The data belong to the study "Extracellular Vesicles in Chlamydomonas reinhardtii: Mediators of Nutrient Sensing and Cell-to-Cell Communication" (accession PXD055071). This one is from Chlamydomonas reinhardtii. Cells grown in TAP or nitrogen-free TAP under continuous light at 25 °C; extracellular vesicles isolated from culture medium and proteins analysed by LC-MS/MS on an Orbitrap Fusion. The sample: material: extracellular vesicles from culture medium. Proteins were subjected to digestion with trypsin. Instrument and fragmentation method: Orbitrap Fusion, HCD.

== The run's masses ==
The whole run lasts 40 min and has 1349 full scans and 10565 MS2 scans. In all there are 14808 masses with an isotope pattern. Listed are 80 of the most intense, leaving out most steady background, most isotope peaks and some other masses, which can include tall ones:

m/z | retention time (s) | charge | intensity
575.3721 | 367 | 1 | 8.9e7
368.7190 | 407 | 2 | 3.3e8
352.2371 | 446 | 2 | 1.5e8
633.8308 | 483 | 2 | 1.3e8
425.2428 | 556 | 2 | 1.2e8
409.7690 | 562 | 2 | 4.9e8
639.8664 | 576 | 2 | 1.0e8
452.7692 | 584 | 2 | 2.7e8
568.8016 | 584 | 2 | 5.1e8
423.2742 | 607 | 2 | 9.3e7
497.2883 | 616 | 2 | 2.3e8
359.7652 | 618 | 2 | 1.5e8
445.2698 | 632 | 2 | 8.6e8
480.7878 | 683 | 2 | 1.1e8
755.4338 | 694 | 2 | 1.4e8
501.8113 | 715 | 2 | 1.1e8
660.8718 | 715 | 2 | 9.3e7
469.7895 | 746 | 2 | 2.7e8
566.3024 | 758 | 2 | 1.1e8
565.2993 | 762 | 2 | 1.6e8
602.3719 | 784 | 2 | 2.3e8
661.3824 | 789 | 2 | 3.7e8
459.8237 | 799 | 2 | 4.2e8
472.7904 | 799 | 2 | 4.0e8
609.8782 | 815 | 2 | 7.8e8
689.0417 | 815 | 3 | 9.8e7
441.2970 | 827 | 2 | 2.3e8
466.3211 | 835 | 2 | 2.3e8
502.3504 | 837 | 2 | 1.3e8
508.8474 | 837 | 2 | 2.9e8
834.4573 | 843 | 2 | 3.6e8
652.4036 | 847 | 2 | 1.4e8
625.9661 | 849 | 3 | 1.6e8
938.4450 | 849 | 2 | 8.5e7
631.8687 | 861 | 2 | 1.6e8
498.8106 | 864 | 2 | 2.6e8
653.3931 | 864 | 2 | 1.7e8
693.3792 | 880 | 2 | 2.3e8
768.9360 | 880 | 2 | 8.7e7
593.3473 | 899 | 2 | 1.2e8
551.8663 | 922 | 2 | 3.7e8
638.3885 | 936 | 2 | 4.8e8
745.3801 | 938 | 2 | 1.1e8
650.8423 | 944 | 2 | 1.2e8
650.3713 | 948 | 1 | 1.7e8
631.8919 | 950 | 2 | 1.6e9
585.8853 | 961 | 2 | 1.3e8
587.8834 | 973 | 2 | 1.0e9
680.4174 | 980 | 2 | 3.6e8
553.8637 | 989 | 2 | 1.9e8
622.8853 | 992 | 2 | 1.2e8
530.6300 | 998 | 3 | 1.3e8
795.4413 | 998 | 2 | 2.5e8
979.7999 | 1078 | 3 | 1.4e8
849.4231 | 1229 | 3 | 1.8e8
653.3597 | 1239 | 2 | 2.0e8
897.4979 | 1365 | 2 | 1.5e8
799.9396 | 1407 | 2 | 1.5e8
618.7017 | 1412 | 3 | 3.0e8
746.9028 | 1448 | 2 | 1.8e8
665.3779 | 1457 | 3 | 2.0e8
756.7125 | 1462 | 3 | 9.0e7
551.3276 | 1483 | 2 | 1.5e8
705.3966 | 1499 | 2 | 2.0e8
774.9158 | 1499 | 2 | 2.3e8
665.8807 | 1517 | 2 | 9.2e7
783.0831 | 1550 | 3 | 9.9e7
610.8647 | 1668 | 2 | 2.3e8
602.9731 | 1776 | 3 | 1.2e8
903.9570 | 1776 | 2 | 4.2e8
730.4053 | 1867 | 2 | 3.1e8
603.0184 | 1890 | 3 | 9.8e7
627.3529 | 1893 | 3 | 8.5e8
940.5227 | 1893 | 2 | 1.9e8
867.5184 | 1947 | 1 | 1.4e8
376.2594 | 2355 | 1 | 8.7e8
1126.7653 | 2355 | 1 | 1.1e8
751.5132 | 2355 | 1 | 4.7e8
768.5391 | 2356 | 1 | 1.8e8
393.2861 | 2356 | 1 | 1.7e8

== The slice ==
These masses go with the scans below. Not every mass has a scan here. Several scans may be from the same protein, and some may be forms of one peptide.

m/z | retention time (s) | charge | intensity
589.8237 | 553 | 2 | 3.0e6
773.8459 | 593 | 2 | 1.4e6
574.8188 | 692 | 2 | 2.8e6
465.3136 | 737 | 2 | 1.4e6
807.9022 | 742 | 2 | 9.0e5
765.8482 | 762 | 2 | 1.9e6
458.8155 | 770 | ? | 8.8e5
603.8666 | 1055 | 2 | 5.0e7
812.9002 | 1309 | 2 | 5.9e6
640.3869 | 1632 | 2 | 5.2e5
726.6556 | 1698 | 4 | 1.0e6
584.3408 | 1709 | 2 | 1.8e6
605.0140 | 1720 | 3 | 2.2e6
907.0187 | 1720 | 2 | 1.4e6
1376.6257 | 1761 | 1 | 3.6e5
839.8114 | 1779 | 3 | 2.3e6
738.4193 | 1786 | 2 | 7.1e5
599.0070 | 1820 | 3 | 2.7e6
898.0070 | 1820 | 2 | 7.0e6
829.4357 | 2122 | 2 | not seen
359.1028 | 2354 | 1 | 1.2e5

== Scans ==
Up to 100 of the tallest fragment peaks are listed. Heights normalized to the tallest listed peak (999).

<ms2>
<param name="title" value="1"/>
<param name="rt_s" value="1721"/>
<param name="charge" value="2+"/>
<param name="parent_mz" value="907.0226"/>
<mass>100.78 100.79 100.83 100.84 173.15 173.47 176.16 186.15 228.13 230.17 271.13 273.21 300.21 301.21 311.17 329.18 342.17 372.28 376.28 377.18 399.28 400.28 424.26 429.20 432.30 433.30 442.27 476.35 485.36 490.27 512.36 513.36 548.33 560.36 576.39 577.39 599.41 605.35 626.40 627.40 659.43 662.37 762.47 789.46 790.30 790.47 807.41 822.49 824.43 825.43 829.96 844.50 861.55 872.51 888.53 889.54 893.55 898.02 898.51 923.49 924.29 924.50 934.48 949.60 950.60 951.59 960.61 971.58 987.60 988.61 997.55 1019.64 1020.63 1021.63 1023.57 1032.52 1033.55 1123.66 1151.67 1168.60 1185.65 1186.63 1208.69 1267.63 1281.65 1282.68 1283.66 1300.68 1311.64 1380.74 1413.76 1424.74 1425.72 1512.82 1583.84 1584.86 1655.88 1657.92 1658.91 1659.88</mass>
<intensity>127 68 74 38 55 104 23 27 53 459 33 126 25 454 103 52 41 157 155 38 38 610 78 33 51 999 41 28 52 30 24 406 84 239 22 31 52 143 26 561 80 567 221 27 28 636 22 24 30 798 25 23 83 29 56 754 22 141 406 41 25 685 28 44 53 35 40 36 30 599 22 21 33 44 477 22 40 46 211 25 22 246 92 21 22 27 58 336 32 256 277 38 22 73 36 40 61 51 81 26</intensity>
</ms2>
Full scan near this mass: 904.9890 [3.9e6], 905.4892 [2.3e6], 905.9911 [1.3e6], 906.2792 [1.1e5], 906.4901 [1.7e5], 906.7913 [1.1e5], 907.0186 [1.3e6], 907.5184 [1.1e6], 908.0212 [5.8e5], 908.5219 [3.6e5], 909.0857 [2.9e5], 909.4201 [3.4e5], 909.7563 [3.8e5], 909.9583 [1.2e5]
Suggested sequence: (+229.16)-AVLNYVVYGGDGK(+229.16) (prob. 90%)
Ions assigned: 228.13 internal LN; 230.17 tag ion; 273.21 a1; 301.21 b1; 372.28 a2; 376.28 y1; 377.18 internal NYV; 400.28 b2; 433.30 y2; 485.36 a3; 490.27 internal VLNY; 513.36 b3; 548.33 y3; 599.41 a4; 605.35 y4; 627.40 b4; 662.37 y5; 762.47 a5; 790.47 b5; 807.41 y6-H2O; 825.43 y6; 861.55 a6; 872.51 b6-NH3; 889.54 b6; 898.02 prec-H2O++; 898.51 prec-NH3++; 924.50 y7; 960.61 a7; 971.58 b7-NH3; 988.61 b7; 1023.57 y8; 1151.67 b8; 1186.63 y9; 1208.69 b9; 1283.66 y10-NH3; 1300.68 y10; 1380.74 b11; 1413.76 y11; 1512.82 y12

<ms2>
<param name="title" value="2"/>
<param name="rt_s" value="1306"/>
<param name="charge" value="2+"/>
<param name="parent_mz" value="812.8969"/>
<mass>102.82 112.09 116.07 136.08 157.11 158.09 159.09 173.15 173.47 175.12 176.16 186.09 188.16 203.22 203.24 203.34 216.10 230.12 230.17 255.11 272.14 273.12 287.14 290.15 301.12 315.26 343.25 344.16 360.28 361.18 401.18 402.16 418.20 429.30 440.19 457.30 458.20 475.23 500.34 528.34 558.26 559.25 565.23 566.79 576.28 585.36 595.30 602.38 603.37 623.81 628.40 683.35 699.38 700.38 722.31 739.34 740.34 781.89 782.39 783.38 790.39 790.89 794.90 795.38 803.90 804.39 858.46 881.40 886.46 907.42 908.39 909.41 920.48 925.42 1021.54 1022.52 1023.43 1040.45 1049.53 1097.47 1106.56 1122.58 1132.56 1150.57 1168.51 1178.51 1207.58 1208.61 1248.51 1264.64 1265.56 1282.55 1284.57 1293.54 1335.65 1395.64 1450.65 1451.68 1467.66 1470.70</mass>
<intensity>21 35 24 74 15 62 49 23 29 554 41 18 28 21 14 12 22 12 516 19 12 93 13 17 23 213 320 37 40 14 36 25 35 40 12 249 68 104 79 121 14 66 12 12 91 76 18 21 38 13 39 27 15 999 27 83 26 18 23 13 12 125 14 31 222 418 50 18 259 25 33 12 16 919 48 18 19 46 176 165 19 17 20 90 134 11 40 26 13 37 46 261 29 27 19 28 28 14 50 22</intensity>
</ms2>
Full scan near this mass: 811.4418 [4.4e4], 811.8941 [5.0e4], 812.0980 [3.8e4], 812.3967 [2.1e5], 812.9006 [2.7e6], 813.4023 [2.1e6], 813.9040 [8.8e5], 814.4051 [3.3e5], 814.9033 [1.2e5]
Suggested sequence: (+229.16)-LNAGDWYTGGADR (prob. 99%)
Ions assigned: 112.09 imm R-NH3; 136.08 imm Y; 157.11 y1-H2O; 158.09 y1-NH3; 159.09 imm W; 175.12 y1; 186.09 internal NA; 216.10 internal TGG; 230.17 tag ion; 272.14 y2-H2O; 273.12 y2-NH3; 287.14 internal TGGA; 290.15 y2; 301.12 internal GGAD; 315.26 a1; 343.25 b1; 344.16 y3-NH3; 361.18 y3; 401.18 y4-NH3; 418.20 y4; 429.30 a2; 457.30 b2; 458.20 y5-NH3; 475.23 y5; 500.34 a3; 528.34 b3; 558.26 y6-H2O; 559.25 y6-NH3; 576.28 y6; 585.36 b4; 683.35 b5-NH3; 700.38 b5; 722.31 y7-NH3; 739.34 y7; 803.90 prec-H2O++; 804.39 prec-NH3++; 858.46 a6; 886.46 b6; 907.42 y8-H2O; 908.39 y8-NH3; 925.42 y8; 1021.54 a7; 1040.45 y9; 1049.53 b7; 1097.47 y10; 1122.58 a8; 1132.56 b8-H2O; 1150.57 b8; 1168.51 y11; 1207.58 b9; 1282.55 y12; 1335.65 b11

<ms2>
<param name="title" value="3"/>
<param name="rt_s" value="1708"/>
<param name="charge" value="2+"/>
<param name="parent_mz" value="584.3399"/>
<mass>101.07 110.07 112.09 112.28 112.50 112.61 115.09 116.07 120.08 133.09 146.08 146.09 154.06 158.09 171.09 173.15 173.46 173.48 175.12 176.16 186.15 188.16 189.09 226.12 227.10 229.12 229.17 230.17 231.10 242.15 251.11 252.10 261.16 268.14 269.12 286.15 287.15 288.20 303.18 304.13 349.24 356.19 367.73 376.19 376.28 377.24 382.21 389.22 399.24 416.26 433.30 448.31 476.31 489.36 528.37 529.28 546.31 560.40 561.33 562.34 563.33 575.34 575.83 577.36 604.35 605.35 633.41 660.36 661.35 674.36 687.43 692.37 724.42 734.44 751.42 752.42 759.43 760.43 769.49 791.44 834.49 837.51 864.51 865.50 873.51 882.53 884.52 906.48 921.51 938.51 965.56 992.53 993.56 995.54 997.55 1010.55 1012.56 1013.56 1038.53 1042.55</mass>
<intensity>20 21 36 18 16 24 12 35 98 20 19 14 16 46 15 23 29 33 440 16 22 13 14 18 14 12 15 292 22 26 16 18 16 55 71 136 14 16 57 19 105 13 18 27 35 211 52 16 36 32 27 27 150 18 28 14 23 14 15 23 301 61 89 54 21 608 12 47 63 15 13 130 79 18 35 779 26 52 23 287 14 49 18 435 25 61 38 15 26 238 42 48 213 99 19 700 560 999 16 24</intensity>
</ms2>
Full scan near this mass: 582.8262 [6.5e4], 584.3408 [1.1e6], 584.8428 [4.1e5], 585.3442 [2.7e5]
Suggested sequence: (+229.16)-FVEFLQR (prob. 99%)
Ions assigned: 101.07 imm Q; 112.09 imm R-NH3; 120.08 imm F; 158.09 y1-NH3; 175.12 y1; 229.12 internal VE; 230.17 tag ion; 242.15 internal LQ; 261.16 internal FL; 286.15 y2-NH3; 303.18 y2; 349.24 a1; 376.19 internal VEF; 377.24 b1; 389.22 internal FLQ; 399.24 y3-NH3; 416.26 y3; 448.31 a2; 476.31 b2; 563.33 y4; 575.34 prec-H2O++; 575.83 prec-NH3++; 577.36 a3; 605.35 b3; 674.36 y5-H2O; 692.37 y5; 724.42 a4; 752.42 b4; 791.44 y6; 837.51 a5; 865.50 b5; 965.56 a6; 993.56 b6

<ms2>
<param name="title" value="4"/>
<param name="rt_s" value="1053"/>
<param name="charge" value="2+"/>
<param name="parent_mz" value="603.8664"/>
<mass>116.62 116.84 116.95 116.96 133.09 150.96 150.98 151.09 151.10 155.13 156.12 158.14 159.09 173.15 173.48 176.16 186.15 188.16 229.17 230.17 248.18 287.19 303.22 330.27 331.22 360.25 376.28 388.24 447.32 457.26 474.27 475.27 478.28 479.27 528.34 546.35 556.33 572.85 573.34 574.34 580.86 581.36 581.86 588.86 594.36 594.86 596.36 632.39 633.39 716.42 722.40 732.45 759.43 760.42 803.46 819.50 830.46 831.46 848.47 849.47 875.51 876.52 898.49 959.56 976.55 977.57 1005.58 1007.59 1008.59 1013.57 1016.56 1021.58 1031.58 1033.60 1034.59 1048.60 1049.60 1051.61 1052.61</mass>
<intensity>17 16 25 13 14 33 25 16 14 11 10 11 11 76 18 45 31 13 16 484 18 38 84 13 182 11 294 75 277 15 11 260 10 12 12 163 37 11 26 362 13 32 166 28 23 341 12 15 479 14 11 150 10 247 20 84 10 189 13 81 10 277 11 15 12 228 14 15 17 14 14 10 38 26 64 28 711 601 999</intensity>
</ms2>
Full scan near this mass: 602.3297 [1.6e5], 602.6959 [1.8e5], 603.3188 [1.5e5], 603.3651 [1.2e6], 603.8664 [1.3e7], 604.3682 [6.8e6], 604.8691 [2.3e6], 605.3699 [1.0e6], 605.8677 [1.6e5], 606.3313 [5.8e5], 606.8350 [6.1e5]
Suggested sequence: (+229.16)-TGSVWAK(+229.16) (prob. 98%)
Ions assigned: 159.09 imm W; 230.17 tag ion; 303.22 a1; 331.22 b1; 360.25 a2; 376.28 y1; 388.24 b2; 447.32 y2; 457.26 b3-H2O; 475.27 b3; 546.35 a4; 556.33 b4-H2O; 574.34 b4; 594.86 prec-H2O++; 633.39 y3; 760.42 b5; 819.50 y5; 831.46 b6; 876.52 y6

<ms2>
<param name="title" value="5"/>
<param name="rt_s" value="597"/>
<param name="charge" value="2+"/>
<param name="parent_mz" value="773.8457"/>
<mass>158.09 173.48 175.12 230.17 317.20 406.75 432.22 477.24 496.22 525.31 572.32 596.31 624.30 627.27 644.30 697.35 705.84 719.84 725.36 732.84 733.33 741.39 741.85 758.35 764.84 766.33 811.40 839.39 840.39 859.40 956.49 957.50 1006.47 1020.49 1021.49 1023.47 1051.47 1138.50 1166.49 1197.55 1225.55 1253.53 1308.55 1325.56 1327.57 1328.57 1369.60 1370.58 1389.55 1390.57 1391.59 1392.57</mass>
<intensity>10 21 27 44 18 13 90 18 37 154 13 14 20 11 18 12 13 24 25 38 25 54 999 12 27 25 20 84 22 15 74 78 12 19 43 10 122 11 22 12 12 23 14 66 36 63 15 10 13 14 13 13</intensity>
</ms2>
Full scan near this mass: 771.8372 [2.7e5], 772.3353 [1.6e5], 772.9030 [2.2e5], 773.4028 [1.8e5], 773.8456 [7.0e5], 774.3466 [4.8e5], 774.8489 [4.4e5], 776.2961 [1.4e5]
Suggested sequence: (+229.16)-SC(+57.02)FTNPDSSM(+15.99)R (prob. 99%)
Ions assigned: 158.09 y1-NH3; 175.12 y1; 230.17 tag ion; 317.20 b1; 432.22 y4-CH4SO; 477.24 b2; 496.22 y4; 596.31 a3; 624.30 b3; 644.30 y6-CH4SO; 697.35 a4; 725.36 b4; 741.85 prec-CH4SO++; 758.35 y7-CH4SO; 764.84 prec-H2O++; 811.40 a5; 839.39 b5; 1023.47 a7; 1051.47 b7; 1138.50 b8; 1166.49 y10-CH4SO; 1197.55 a9; 1225.55 b9

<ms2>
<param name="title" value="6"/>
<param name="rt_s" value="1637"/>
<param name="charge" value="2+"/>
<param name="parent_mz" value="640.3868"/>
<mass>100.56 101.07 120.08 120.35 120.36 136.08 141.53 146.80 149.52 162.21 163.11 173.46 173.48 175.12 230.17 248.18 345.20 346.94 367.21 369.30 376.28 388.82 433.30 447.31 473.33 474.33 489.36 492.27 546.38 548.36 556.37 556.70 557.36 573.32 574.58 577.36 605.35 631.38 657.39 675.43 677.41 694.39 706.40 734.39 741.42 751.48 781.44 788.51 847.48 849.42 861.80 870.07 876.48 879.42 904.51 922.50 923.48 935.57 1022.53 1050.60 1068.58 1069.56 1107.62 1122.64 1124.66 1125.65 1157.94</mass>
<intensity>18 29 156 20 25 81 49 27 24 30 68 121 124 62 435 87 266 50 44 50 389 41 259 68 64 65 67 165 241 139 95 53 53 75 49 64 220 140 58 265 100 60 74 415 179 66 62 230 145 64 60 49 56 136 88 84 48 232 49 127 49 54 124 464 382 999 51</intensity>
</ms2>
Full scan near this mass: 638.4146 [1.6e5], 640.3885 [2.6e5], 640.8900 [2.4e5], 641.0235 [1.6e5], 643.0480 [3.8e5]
Suggested sequence: (+229.16)-DFLEIGK(+229.16) (prob. 99%)
Ions assigned: 120.08 imm F; 230.17 tag ion; 345.20 b1; 376.28 y1; 433.30 y2; 492.27 b2; 546.38 y3; 577.36 a3; 605.35 b3; 631.38 prec-H2O++; 675.43 y4; 706.40 a4; 734.39 b4; 788.51 y5; 847.48 b5; 904.51 b6; 935.57 y6

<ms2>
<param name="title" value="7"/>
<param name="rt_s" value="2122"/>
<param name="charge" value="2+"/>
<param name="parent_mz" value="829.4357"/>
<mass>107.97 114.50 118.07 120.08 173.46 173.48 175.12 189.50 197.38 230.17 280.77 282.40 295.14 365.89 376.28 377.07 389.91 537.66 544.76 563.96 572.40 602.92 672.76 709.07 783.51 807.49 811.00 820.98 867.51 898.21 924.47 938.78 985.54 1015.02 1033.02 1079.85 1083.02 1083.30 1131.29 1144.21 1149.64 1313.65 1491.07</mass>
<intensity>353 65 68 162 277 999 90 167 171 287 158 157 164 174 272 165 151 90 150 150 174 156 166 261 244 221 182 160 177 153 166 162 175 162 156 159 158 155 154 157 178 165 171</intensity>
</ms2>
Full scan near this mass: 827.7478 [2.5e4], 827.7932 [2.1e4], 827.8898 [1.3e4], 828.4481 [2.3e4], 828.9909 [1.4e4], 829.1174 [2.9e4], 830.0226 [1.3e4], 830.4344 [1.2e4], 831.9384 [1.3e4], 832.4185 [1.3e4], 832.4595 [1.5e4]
Suggested sequence: unidentified

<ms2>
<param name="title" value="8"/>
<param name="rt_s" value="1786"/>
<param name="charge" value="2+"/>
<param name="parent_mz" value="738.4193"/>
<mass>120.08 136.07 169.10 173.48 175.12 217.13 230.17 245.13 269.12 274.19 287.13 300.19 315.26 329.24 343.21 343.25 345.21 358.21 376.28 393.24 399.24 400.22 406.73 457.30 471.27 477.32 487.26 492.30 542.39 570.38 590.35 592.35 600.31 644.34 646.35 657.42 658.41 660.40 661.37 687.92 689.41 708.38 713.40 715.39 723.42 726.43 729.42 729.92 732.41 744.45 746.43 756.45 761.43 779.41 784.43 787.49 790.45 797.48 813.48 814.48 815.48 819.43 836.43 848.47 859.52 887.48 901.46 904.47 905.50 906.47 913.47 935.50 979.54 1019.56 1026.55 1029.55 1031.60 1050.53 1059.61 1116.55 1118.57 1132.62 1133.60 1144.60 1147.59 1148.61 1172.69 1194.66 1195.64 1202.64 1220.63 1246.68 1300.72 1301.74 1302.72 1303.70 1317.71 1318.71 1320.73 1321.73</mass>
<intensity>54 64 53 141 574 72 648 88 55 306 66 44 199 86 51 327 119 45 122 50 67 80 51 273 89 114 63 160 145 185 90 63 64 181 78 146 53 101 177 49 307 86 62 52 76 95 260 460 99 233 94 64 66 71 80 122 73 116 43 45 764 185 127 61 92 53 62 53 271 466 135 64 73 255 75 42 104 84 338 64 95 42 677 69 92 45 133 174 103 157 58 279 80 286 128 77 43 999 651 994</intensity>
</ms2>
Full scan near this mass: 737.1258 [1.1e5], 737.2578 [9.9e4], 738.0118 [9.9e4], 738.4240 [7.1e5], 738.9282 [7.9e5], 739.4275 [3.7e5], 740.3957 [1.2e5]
Suggested sequence: (+229.16)-LNLSSAPFLER (prob. 90%)
Ions assigned: 120.08 imm F; 169.10 internal AP; 175.12 y1; 217.13 internal PF-CO; 230.17 tag ion; 245.13 internal PF; 287.13 y2-NH3; 315.26 a1; 343.25 b1; 358.21 internal PFL; 399.24 y3-H2O; 400.22 y3-NH3; 457.30 b2; 487.26 internal PFLE; 542.39 a3; 570.38 b3; 644.34 y5-NH3; 657.42 b4; 661.37 y5; 715.39 y6-NH3; 726.43 b5-H2O; 729.42 prec-H2O++; 729.92 prec-NH3++; 732.41 y6; 744.45 b5; 787.49 a6; 797.48 b6-H2O; 815.48 b6; 819.43 y7; 906.47 y8; 1019.56 y9; 1059.61 b8; 1133.60 y10; 1172.69 b9; 1301.74 b10

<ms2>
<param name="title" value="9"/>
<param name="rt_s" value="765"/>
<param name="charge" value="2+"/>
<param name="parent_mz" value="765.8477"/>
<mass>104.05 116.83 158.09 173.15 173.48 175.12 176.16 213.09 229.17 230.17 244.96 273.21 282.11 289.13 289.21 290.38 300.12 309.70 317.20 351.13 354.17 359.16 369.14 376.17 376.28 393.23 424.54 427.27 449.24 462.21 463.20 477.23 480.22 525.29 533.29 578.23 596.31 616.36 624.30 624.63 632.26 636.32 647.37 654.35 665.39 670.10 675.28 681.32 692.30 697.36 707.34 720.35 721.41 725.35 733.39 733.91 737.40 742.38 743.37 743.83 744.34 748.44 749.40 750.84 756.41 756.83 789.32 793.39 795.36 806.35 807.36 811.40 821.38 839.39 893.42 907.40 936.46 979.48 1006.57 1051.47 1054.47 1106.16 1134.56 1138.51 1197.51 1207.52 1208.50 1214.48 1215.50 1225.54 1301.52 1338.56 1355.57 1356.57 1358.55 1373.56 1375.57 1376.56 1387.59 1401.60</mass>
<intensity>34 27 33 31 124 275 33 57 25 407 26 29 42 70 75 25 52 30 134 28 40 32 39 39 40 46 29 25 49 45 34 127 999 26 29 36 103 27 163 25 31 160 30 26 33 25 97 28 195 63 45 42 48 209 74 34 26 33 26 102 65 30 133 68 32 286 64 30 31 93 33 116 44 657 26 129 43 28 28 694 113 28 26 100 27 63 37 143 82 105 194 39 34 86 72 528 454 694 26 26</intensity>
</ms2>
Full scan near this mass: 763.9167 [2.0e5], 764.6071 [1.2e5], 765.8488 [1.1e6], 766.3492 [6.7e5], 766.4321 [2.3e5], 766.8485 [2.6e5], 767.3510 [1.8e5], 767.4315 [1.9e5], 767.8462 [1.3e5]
Against scan 5, the neutral mass is about 16.00 Da lighter. Shared peaks include scan 5's b2, b3, b4, b5, b7, b8, b9 and y1. Shifted by that mass: that scan's y4 to 480.22.
Suggested sequence: (+229.16)-SC(+57.02)FTNPDSSMR (prob. 99%)
Ions assigned: 104.05 imm M; 158.09 y1-NH3; 175.12 y1; 213.09 internal PD; 230.17 tag ion; 282.11 internal PDS-H2O; 289.13 y2-NH3; 289.21 a1; 300.12 internal PDS; 317.20 b1; 376.17 y3-NH3; 449.24 a2; 462.21 y4-H2O; 463.20 y4-NH3; 477.23 b2; 480.22 y4; 578.23 y5-NH3; 596.31 a3; 624.30 b3; 675.28 y6-NH3; 692.30 y6; 697.36 a4; 707.34 b4-H2O; 725.35 b4; 756.83 prec-H2O++; 789.32 y7-NH3; 806.35 y7; 811.40 a5; 821.38 b5-H2O; 839.39 b5; 907.40 y8; 1051.47 b7; 1054.47 y9; 1138.51 b8; 1207.52 b9-H2O; 1208.50 b9-NH3; 1225.54 b9; 1338.56 b10-H2O; 1356.57 b10

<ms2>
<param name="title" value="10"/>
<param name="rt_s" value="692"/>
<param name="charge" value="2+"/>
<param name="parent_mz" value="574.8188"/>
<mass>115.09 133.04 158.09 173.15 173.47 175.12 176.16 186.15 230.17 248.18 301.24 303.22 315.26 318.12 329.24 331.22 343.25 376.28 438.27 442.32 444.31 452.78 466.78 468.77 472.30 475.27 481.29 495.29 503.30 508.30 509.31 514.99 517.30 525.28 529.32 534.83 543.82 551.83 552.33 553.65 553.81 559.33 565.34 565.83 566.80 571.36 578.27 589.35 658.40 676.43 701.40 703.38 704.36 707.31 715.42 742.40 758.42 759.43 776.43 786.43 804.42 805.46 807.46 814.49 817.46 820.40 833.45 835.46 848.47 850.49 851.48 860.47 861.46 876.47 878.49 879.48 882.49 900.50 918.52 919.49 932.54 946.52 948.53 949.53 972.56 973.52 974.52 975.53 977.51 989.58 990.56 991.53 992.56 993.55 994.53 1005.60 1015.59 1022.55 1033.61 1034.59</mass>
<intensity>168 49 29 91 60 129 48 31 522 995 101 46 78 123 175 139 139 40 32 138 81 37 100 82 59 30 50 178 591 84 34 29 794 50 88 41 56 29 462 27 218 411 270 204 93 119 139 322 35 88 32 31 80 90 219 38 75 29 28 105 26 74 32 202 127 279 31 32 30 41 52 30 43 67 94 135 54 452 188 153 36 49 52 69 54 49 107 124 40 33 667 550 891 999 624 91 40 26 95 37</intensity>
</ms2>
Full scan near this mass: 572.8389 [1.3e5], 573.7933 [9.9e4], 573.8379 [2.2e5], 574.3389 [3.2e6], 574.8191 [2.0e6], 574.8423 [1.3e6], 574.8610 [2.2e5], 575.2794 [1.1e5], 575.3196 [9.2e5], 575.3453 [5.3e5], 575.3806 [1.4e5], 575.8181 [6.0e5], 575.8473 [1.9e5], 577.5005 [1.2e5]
Suggested sequence: (+229.16)-VIESGVC(+57.02)R (prob. 90%)
Ions assigned: 133.04 imm C(cam); 158.09 y1-NH3; 175.12 y1; 230.17 tag ion; 301.24 a1; 318.12 y2-NH3; 329.24 b1; 442.32 b2; 571.36 b3; 578.27 y5; 658.40 b4; 715.42 b5; 814.49 b6; 820.40 y7; 946.52 a7; 974.52 b7; 975.53 b7 13C

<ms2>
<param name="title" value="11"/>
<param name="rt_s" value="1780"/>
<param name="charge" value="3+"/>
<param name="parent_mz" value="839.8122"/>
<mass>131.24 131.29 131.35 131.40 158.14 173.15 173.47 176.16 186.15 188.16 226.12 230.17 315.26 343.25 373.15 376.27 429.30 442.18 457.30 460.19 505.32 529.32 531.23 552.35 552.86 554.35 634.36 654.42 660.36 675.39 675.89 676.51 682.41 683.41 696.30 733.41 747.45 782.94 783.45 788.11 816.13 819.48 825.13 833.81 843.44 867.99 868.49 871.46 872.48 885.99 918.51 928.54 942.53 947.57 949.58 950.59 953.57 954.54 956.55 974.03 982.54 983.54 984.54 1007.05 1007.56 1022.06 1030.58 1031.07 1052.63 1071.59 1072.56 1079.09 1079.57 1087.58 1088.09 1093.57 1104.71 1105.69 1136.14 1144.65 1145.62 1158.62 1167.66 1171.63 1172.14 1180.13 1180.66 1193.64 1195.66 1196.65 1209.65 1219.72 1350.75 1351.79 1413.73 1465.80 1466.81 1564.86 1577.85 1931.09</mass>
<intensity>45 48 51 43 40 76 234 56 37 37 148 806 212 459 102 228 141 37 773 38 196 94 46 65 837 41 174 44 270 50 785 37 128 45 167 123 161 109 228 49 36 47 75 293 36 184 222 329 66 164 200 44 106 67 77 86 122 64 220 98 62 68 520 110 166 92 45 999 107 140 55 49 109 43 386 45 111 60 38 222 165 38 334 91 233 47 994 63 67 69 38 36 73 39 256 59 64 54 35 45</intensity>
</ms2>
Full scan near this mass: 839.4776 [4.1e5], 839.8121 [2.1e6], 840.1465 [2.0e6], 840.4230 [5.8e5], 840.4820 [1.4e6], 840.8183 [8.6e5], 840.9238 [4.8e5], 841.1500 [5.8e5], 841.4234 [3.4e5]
Suggested sequence: (+229.16)-LNPQTGLVDMDK(+229.16)LEEK(+229.16) (prob. 99%)
Ions assigned: 226.12 internal PQ; 230.17 tag ion; 315.26 a1; 343.25 b1; 376.27 y1; 429.30 a2; 457.30 b2; 505.32 y2; 552.86 y5++; 554.35 b3; 634.36 y3; 654.42 a4; 675.89 y7++; 682.41 b4; 733.41 y8++; 747.45 y4; 782.94 y9++; 783.45 b5; 833.81 prec-H2O+++; 867.99 y11++; 868.49 y11++ 13C; 885.99 b12++; 918.51 y12++; 942.53 b13++; 953.57 b7; 974.03 y13-NH3++; 982.54 y13++; 1007.05 b14++; 1022.06 y14-H2O++; 1031.07 y14++; 1052.63 b8; 1071.59 b15++; 1079.09 y15-H2O++; 1079.57 y15-NH3++; 1088.09 y15++; 1104.71 y5; 1167.66 b9; 1219.72 y6; 1413.73 b11; 1465.80 y8; 1466.81 y8 13C; 1564.86 y9

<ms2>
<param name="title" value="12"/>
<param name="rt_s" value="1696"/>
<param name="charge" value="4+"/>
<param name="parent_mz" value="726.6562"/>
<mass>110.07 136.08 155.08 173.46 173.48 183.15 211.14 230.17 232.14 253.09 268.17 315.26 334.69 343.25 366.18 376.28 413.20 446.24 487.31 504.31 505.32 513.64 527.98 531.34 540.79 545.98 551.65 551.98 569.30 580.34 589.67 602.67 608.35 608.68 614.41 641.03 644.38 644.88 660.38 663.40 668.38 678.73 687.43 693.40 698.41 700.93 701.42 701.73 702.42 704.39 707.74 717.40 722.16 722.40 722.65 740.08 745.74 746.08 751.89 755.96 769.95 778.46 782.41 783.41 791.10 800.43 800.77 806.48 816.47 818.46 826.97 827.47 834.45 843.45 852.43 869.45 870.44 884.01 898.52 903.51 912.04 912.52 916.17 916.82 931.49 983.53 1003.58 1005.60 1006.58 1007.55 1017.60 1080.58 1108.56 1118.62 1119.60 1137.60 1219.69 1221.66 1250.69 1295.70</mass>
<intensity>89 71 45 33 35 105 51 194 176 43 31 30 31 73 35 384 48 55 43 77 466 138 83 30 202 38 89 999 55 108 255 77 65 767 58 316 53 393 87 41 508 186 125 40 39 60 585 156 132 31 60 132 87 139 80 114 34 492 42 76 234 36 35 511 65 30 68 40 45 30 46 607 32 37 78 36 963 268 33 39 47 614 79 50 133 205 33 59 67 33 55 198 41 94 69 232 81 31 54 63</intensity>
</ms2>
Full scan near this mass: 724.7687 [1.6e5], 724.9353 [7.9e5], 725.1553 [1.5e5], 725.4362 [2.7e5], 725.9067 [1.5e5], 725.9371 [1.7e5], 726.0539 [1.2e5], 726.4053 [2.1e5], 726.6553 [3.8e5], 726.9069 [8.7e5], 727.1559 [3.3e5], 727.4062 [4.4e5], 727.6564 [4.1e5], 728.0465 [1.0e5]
Suggested sequence: (+229.16)-LSTEGVDK(+229.16)IHDLGPLSDYEK(+229.16) (prob. 99%)
Ions assigned: 110.07 imm H; 136.08 imm Y; 155.08 internal GP; 183.15 internal PL-CO; 211.14 internal PL; 230.17 tag ion; 253.09 internal HD; 268.17 internal LGP; 315.26 a1; 334.69 y3++; 343.25 b1; 366.18 internal IHD; 376.28 y1; 413.20 internal PLSD; 487.31 y2-H2O; 505.32 y2; 513.64 b10+++; 531.34 b3; 540.79 y7++; 551.98 b11+++; 569.30 y8++; 589.67 b12+++; 608.68 b13+++; 641.03 b14+++; 644.88 b8++; 660.38 b4; 668.38 y3; 678.73 b15+++; 701.42 b9++; 707.74 b16+++; 717.40 b5; 722.16 prec-H2O++++; 722.40 prec-NH3++++; 722.65 prec-NH3++++ 13C; 746.08 b17+++; 751.89 y11++; 769.95 b10++; 783.41 y4; 800.43 b18+++; 800.77 b18+++ 13C; 816.47 b6; 818.46 b11-H2O++; 827.47 b11++; 843.45 b19+++; 852.43 y5-H2O; 870.44 y5; 884.01 b12++; 903.51 b13-H2O++; 912.52 b13++; 931.49 b7; 983.53 y6; 1017.60 b15++; 1080.58 y7; 1118.62 b17++; 1119.60 y8-H2O; 1137.60 y8; 1250.69 y9

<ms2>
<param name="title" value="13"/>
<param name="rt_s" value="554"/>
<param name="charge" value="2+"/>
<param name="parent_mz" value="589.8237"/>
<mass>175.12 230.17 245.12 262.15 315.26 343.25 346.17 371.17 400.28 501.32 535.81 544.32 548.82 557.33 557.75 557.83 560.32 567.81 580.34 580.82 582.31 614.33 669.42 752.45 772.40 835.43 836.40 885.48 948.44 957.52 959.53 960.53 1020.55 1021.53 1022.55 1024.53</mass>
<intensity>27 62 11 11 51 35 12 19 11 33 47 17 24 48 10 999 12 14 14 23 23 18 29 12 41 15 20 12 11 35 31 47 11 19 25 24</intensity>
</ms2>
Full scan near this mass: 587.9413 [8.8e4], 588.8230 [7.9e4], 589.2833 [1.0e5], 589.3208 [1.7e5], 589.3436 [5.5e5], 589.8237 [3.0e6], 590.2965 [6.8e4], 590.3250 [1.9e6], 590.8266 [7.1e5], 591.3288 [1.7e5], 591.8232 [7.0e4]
Suggested sequence: (+229.16)-IGTPAM(+15.99)TSR (prob. 90%)
Ions assigned: 175.12 y1; 230.17 tag ion; 245.12 y2-NH3; 262.15 y2; 315.26 a1; 343.25 b1; 346.17 y3-NH3; 400.28 b2; 501.32 b3; 557.83 prec-CH4SO++; 580.82 prec-H2O++; 614.33 y6-CH4SO; 669.42 b5; 752.45 b6-CH4SO; 772.40 y8-CH4SO; 836.40 y8

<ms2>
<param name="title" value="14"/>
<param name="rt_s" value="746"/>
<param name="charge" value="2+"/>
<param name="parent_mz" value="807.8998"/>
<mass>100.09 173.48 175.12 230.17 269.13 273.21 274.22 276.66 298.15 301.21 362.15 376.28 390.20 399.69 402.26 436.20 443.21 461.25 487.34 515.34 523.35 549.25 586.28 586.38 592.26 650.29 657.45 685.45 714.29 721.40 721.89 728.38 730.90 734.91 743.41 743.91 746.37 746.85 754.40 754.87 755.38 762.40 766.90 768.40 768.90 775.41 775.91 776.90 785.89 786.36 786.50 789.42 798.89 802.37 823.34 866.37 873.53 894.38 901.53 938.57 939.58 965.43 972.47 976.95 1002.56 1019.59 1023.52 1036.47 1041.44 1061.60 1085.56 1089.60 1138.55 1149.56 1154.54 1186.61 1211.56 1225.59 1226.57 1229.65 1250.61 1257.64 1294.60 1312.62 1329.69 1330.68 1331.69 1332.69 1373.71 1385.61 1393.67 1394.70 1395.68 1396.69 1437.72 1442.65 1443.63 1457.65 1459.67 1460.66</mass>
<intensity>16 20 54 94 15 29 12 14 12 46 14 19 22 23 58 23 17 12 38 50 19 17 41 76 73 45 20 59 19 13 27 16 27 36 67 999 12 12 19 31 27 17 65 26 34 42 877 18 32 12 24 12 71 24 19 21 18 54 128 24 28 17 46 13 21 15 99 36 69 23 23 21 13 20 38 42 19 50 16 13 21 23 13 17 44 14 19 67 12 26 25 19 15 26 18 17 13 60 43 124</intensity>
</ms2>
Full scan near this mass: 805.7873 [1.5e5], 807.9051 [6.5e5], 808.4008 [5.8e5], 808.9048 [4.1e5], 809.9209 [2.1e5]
Suggested sequence: (+229.16)-C(+57.02)SDGSSAFIGTQR (prob. 85%); or something else (prob. 15%)
Ions assigned: 175.12 y1; 230.17 tag ion; 390.20 b1; 461.25 y4; 592.26 b3; 721.40 y6; 775.41 y7-NH3; 798.89 prec-H2O++; 823.34 b6; 894.38 b7; 1023.52 y10; 1041.44 b8; 1138.55 y11; 1154.54 b9; 1211.56 b10; 1225.59 y12; 1294.60 b11-H2O; 1312.62 b11

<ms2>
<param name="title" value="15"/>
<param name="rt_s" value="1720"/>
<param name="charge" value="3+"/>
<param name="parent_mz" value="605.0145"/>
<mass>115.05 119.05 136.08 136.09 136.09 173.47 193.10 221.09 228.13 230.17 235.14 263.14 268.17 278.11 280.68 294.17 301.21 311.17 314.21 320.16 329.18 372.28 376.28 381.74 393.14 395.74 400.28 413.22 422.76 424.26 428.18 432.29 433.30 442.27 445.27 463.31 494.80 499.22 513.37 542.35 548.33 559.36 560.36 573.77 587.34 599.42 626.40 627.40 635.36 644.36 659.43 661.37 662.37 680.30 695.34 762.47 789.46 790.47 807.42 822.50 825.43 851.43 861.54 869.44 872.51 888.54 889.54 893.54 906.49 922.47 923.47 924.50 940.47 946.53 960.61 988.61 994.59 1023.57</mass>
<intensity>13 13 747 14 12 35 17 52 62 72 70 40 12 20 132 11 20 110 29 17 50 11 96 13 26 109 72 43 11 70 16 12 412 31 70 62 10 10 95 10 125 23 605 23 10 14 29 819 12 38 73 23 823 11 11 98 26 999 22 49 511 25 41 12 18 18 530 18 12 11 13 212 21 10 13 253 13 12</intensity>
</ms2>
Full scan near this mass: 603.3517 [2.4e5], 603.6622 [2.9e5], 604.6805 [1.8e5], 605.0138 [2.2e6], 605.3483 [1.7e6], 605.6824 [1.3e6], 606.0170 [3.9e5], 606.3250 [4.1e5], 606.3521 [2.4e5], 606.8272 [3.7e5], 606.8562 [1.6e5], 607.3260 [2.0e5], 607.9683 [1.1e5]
The same neutral mass as scan 1, at another charge and at about the same time. The peaks in common include that scan's b7, y1, y2, y3, y5, y6, y7 and y8.
Suggested sequence: (+229.16)-AVLNYVVYGGDGK(+229.16) (prob. 99%)
Ions assigned: 115.05 internal GG; 136.08 imm Y; 193.10 internal YG-CO; 221.09 internal YG; 228.13 internal LN; 230.17 tag ion; 235.14 internal YV-CO; 263.14 internal YV; 278.11 internal NY; 294.17 y4-H2O++; 301.21 b1; 320.16 internal VYG; 372.28 a2; 376.28 y1; 393.14 internal YGGD; 400.28 b2; 413.22 y6++; 433.30 y2; 513.37 b3; 548.33 y3; 587.34 y4-H2O; 627.40 b4; 644.36 y5-H2O; 662.37 y5; 762.47 a5; 790.47 b5; 807.42 y6-H2O; 825.43 y6; 861.54 a6; 872.51 b6-NH3; 889.54 b6; 906.49 y7-H2O; 924.50 y7; 960.61 a7; 988.61 b7; 1023.57 y8

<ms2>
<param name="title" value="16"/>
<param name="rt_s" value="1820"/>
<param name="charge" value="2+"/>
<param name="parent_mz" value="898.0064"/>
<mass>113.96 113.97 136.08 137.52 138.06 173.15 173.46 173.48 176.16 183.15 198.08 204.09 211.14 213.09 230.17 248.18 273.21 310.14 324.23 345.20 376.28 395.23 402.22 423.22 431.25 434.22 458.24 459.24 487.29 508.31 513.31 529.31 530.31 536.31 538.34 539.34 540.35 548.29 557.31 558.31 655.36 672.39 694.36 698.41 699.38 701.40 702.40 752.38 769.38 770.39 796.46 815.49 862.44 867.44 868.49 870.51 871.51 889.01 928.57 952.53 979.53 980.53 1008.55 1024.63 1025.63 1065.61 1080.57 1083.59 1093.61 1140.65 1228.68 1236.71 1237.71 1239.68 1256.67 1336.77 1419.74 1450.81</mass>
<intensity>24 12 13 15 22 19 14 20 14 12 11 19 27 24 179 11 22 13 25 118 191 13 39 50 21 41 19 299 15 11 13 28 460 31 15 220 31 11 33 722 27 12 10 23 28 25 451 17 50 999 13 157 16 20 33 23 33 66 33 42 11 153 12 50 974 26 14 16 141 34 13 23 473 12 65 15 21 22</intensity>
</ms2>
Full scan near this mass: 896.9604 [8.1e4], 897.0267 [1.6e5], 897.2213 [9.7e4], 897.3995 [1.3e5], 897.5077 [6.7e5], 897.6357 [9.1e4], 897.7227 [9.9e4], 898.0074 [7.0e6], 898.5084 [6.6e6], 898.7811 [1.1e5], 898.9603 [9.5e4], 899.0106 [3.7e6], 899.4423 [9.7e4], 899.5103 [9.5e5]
Suggested sequence: (+229.16)-DGGVPDPLIYYK(+229.16) (prob. 99%)
Ions assigned: 136.08 imm Y; 183.15 internal PL-CO; 211.14 internal PL; 213.09 internal PD; 230.17 tag ion; 310.14 internal PDP; 324.23 internal PLI; 345.20 b1; 376.28 y1; 402.22 b2; 423.22 internal PDPL; 431.25 a3; 459.24 b3; 487.29 internal PLIY; 513.31 y6++; 530.31 a4; 536.31 internal PDPLI; 539.34 y2; 558.31 b4; 655.36 b5; 699.38 internal PDPLIY; 702.40 y3; 752.38 b6-H2O; 770.39 b6; 815.49 y4; 867.44 b7; 889.01 prec-H2O++; 928.57 y5; 952.53 a8; 980.53 b8; 1025.63 y6; 1093.61 b9; 1140.65 y7; 1228.68 a10; 1237.71 y8; 1256.67 b10; 1336.77 y9; 1419.74 b11; 1450.81 y11

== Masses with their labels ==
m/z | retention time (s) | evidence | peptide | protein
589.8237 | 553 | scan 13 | (+229.16)-IGTPAM(+15.99)TSR | Serine hydroxymethyltransferase (A0A2K3DQH9)
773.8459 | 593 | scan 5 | (+229.16)-SC(+57.02)FTNPDSSM(+15.99)R | Uncharacterized protein (A0A2K3E3X9)
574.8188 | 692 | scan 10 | (+229.16)-VIESGVC(+57.02)R | Importin subunit alpha (A8J9Q1)
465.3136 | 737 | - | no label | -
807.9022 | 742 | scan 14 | (+229.16)-C(+57.02)SDGSSAFIGTQR | Peptidase C1A papain C-terminal domain-containing protein (A0A2K3CNP0)
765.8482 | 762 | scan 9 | (+229.16)-SC(+57.02)FTNPDSSMR | Uncharacterized protein (A0A2K3E3X9)
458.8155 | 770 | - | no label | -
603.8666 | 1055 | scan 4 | (+229.16)-TGSVWAK(+229.16) | Uncharacterized protein (A0A2K3D5Y3)
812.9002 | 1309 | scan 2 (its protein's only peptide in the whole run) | (+229.16)-LNAGDWYTGGADR | GH16 domain-containing protein (A0A2K3E3A1) (rests on one peptide)
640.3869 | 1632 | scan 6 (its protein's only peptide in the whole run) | (+229.16)-DFLEIGK(+229.16) | Uncharacterized protein (A8IAE5) (rests on one peptide)
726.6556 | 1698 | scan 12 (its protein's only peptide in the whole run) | (+229.16)-LSTEGVDK(+229.16)IHDLGPLSDYEK(+229.16) | Malate dehydrogenase, mitochondrial (Q42686) (rests on one peptide)
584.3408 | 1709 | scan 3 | (+229.16)-FVEFLQR | Importin subunit alpha (A8J9Q1)
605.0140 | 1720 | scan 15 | (+229.16)-AVLNYVVYGGDGK(+229.16) | Uncharacterized protein (A0A2K3D5Y3)
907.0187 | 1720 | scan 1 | (+229.16)-AVLNYVVYGGDGK(+229.16) | Uncharacterized protein (A0A2K3D5Y3)
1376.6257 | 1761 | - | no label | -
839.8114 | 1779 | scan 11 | (+229.16)-LNPQTGLVDMDK(+229.16)LEEK(+229.16) | Serine hydroxymethyltransferase (A0A2K3DQH9)
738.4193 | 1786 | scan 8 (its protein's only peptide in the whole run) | (+229.16)-LNLSSAPFLER | Eukaryotic translation initiation factor 3 subunit H (A8JBC8) (rests on one peptide)
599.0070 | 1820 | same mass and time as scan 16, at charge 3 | (+229.16)-DGGVPDPLIYYK(+229.16) | Uncharacterized protein (A0A2K3E3X9)
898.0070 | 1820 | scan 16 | (+229.16)-DGGVPDPLIYYK(+229.16) | Uncharacterized protein (A0A2K3E3X9)
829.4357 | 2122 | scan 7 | no label | -
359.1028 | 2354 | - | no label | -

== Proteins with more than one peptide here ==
- Scans 1, 4 and 15: 2 peptides of Uncharacterized protein (CHLRE_12g554100v5, A0A2K3D5Y3). These scans cover residues 104-110 and 154-166 of its 407 residues.
- Scans 3 and 10: 2 peptides of Importin subunit alpha (CHLRE_04g215850v5, A8J9Q1). These scans cover residues 121-127 and 281-288 of its 555 residues.
- Scans 5, 9 and 16: 2 peptides of Uncharacterized protein (CHLRE_02g144005v5, A0A2K3E3X9). These scans cover residues 46-57 and 272-282 of its 333 residues.
- Scans 11 and 13: 2 peptides of Serine hydroxymethyltransferase (CHLRE_06g293950v5, A0A2K3DQH9). These scans cover residues 176-191 and 408-416 of its 488 residues.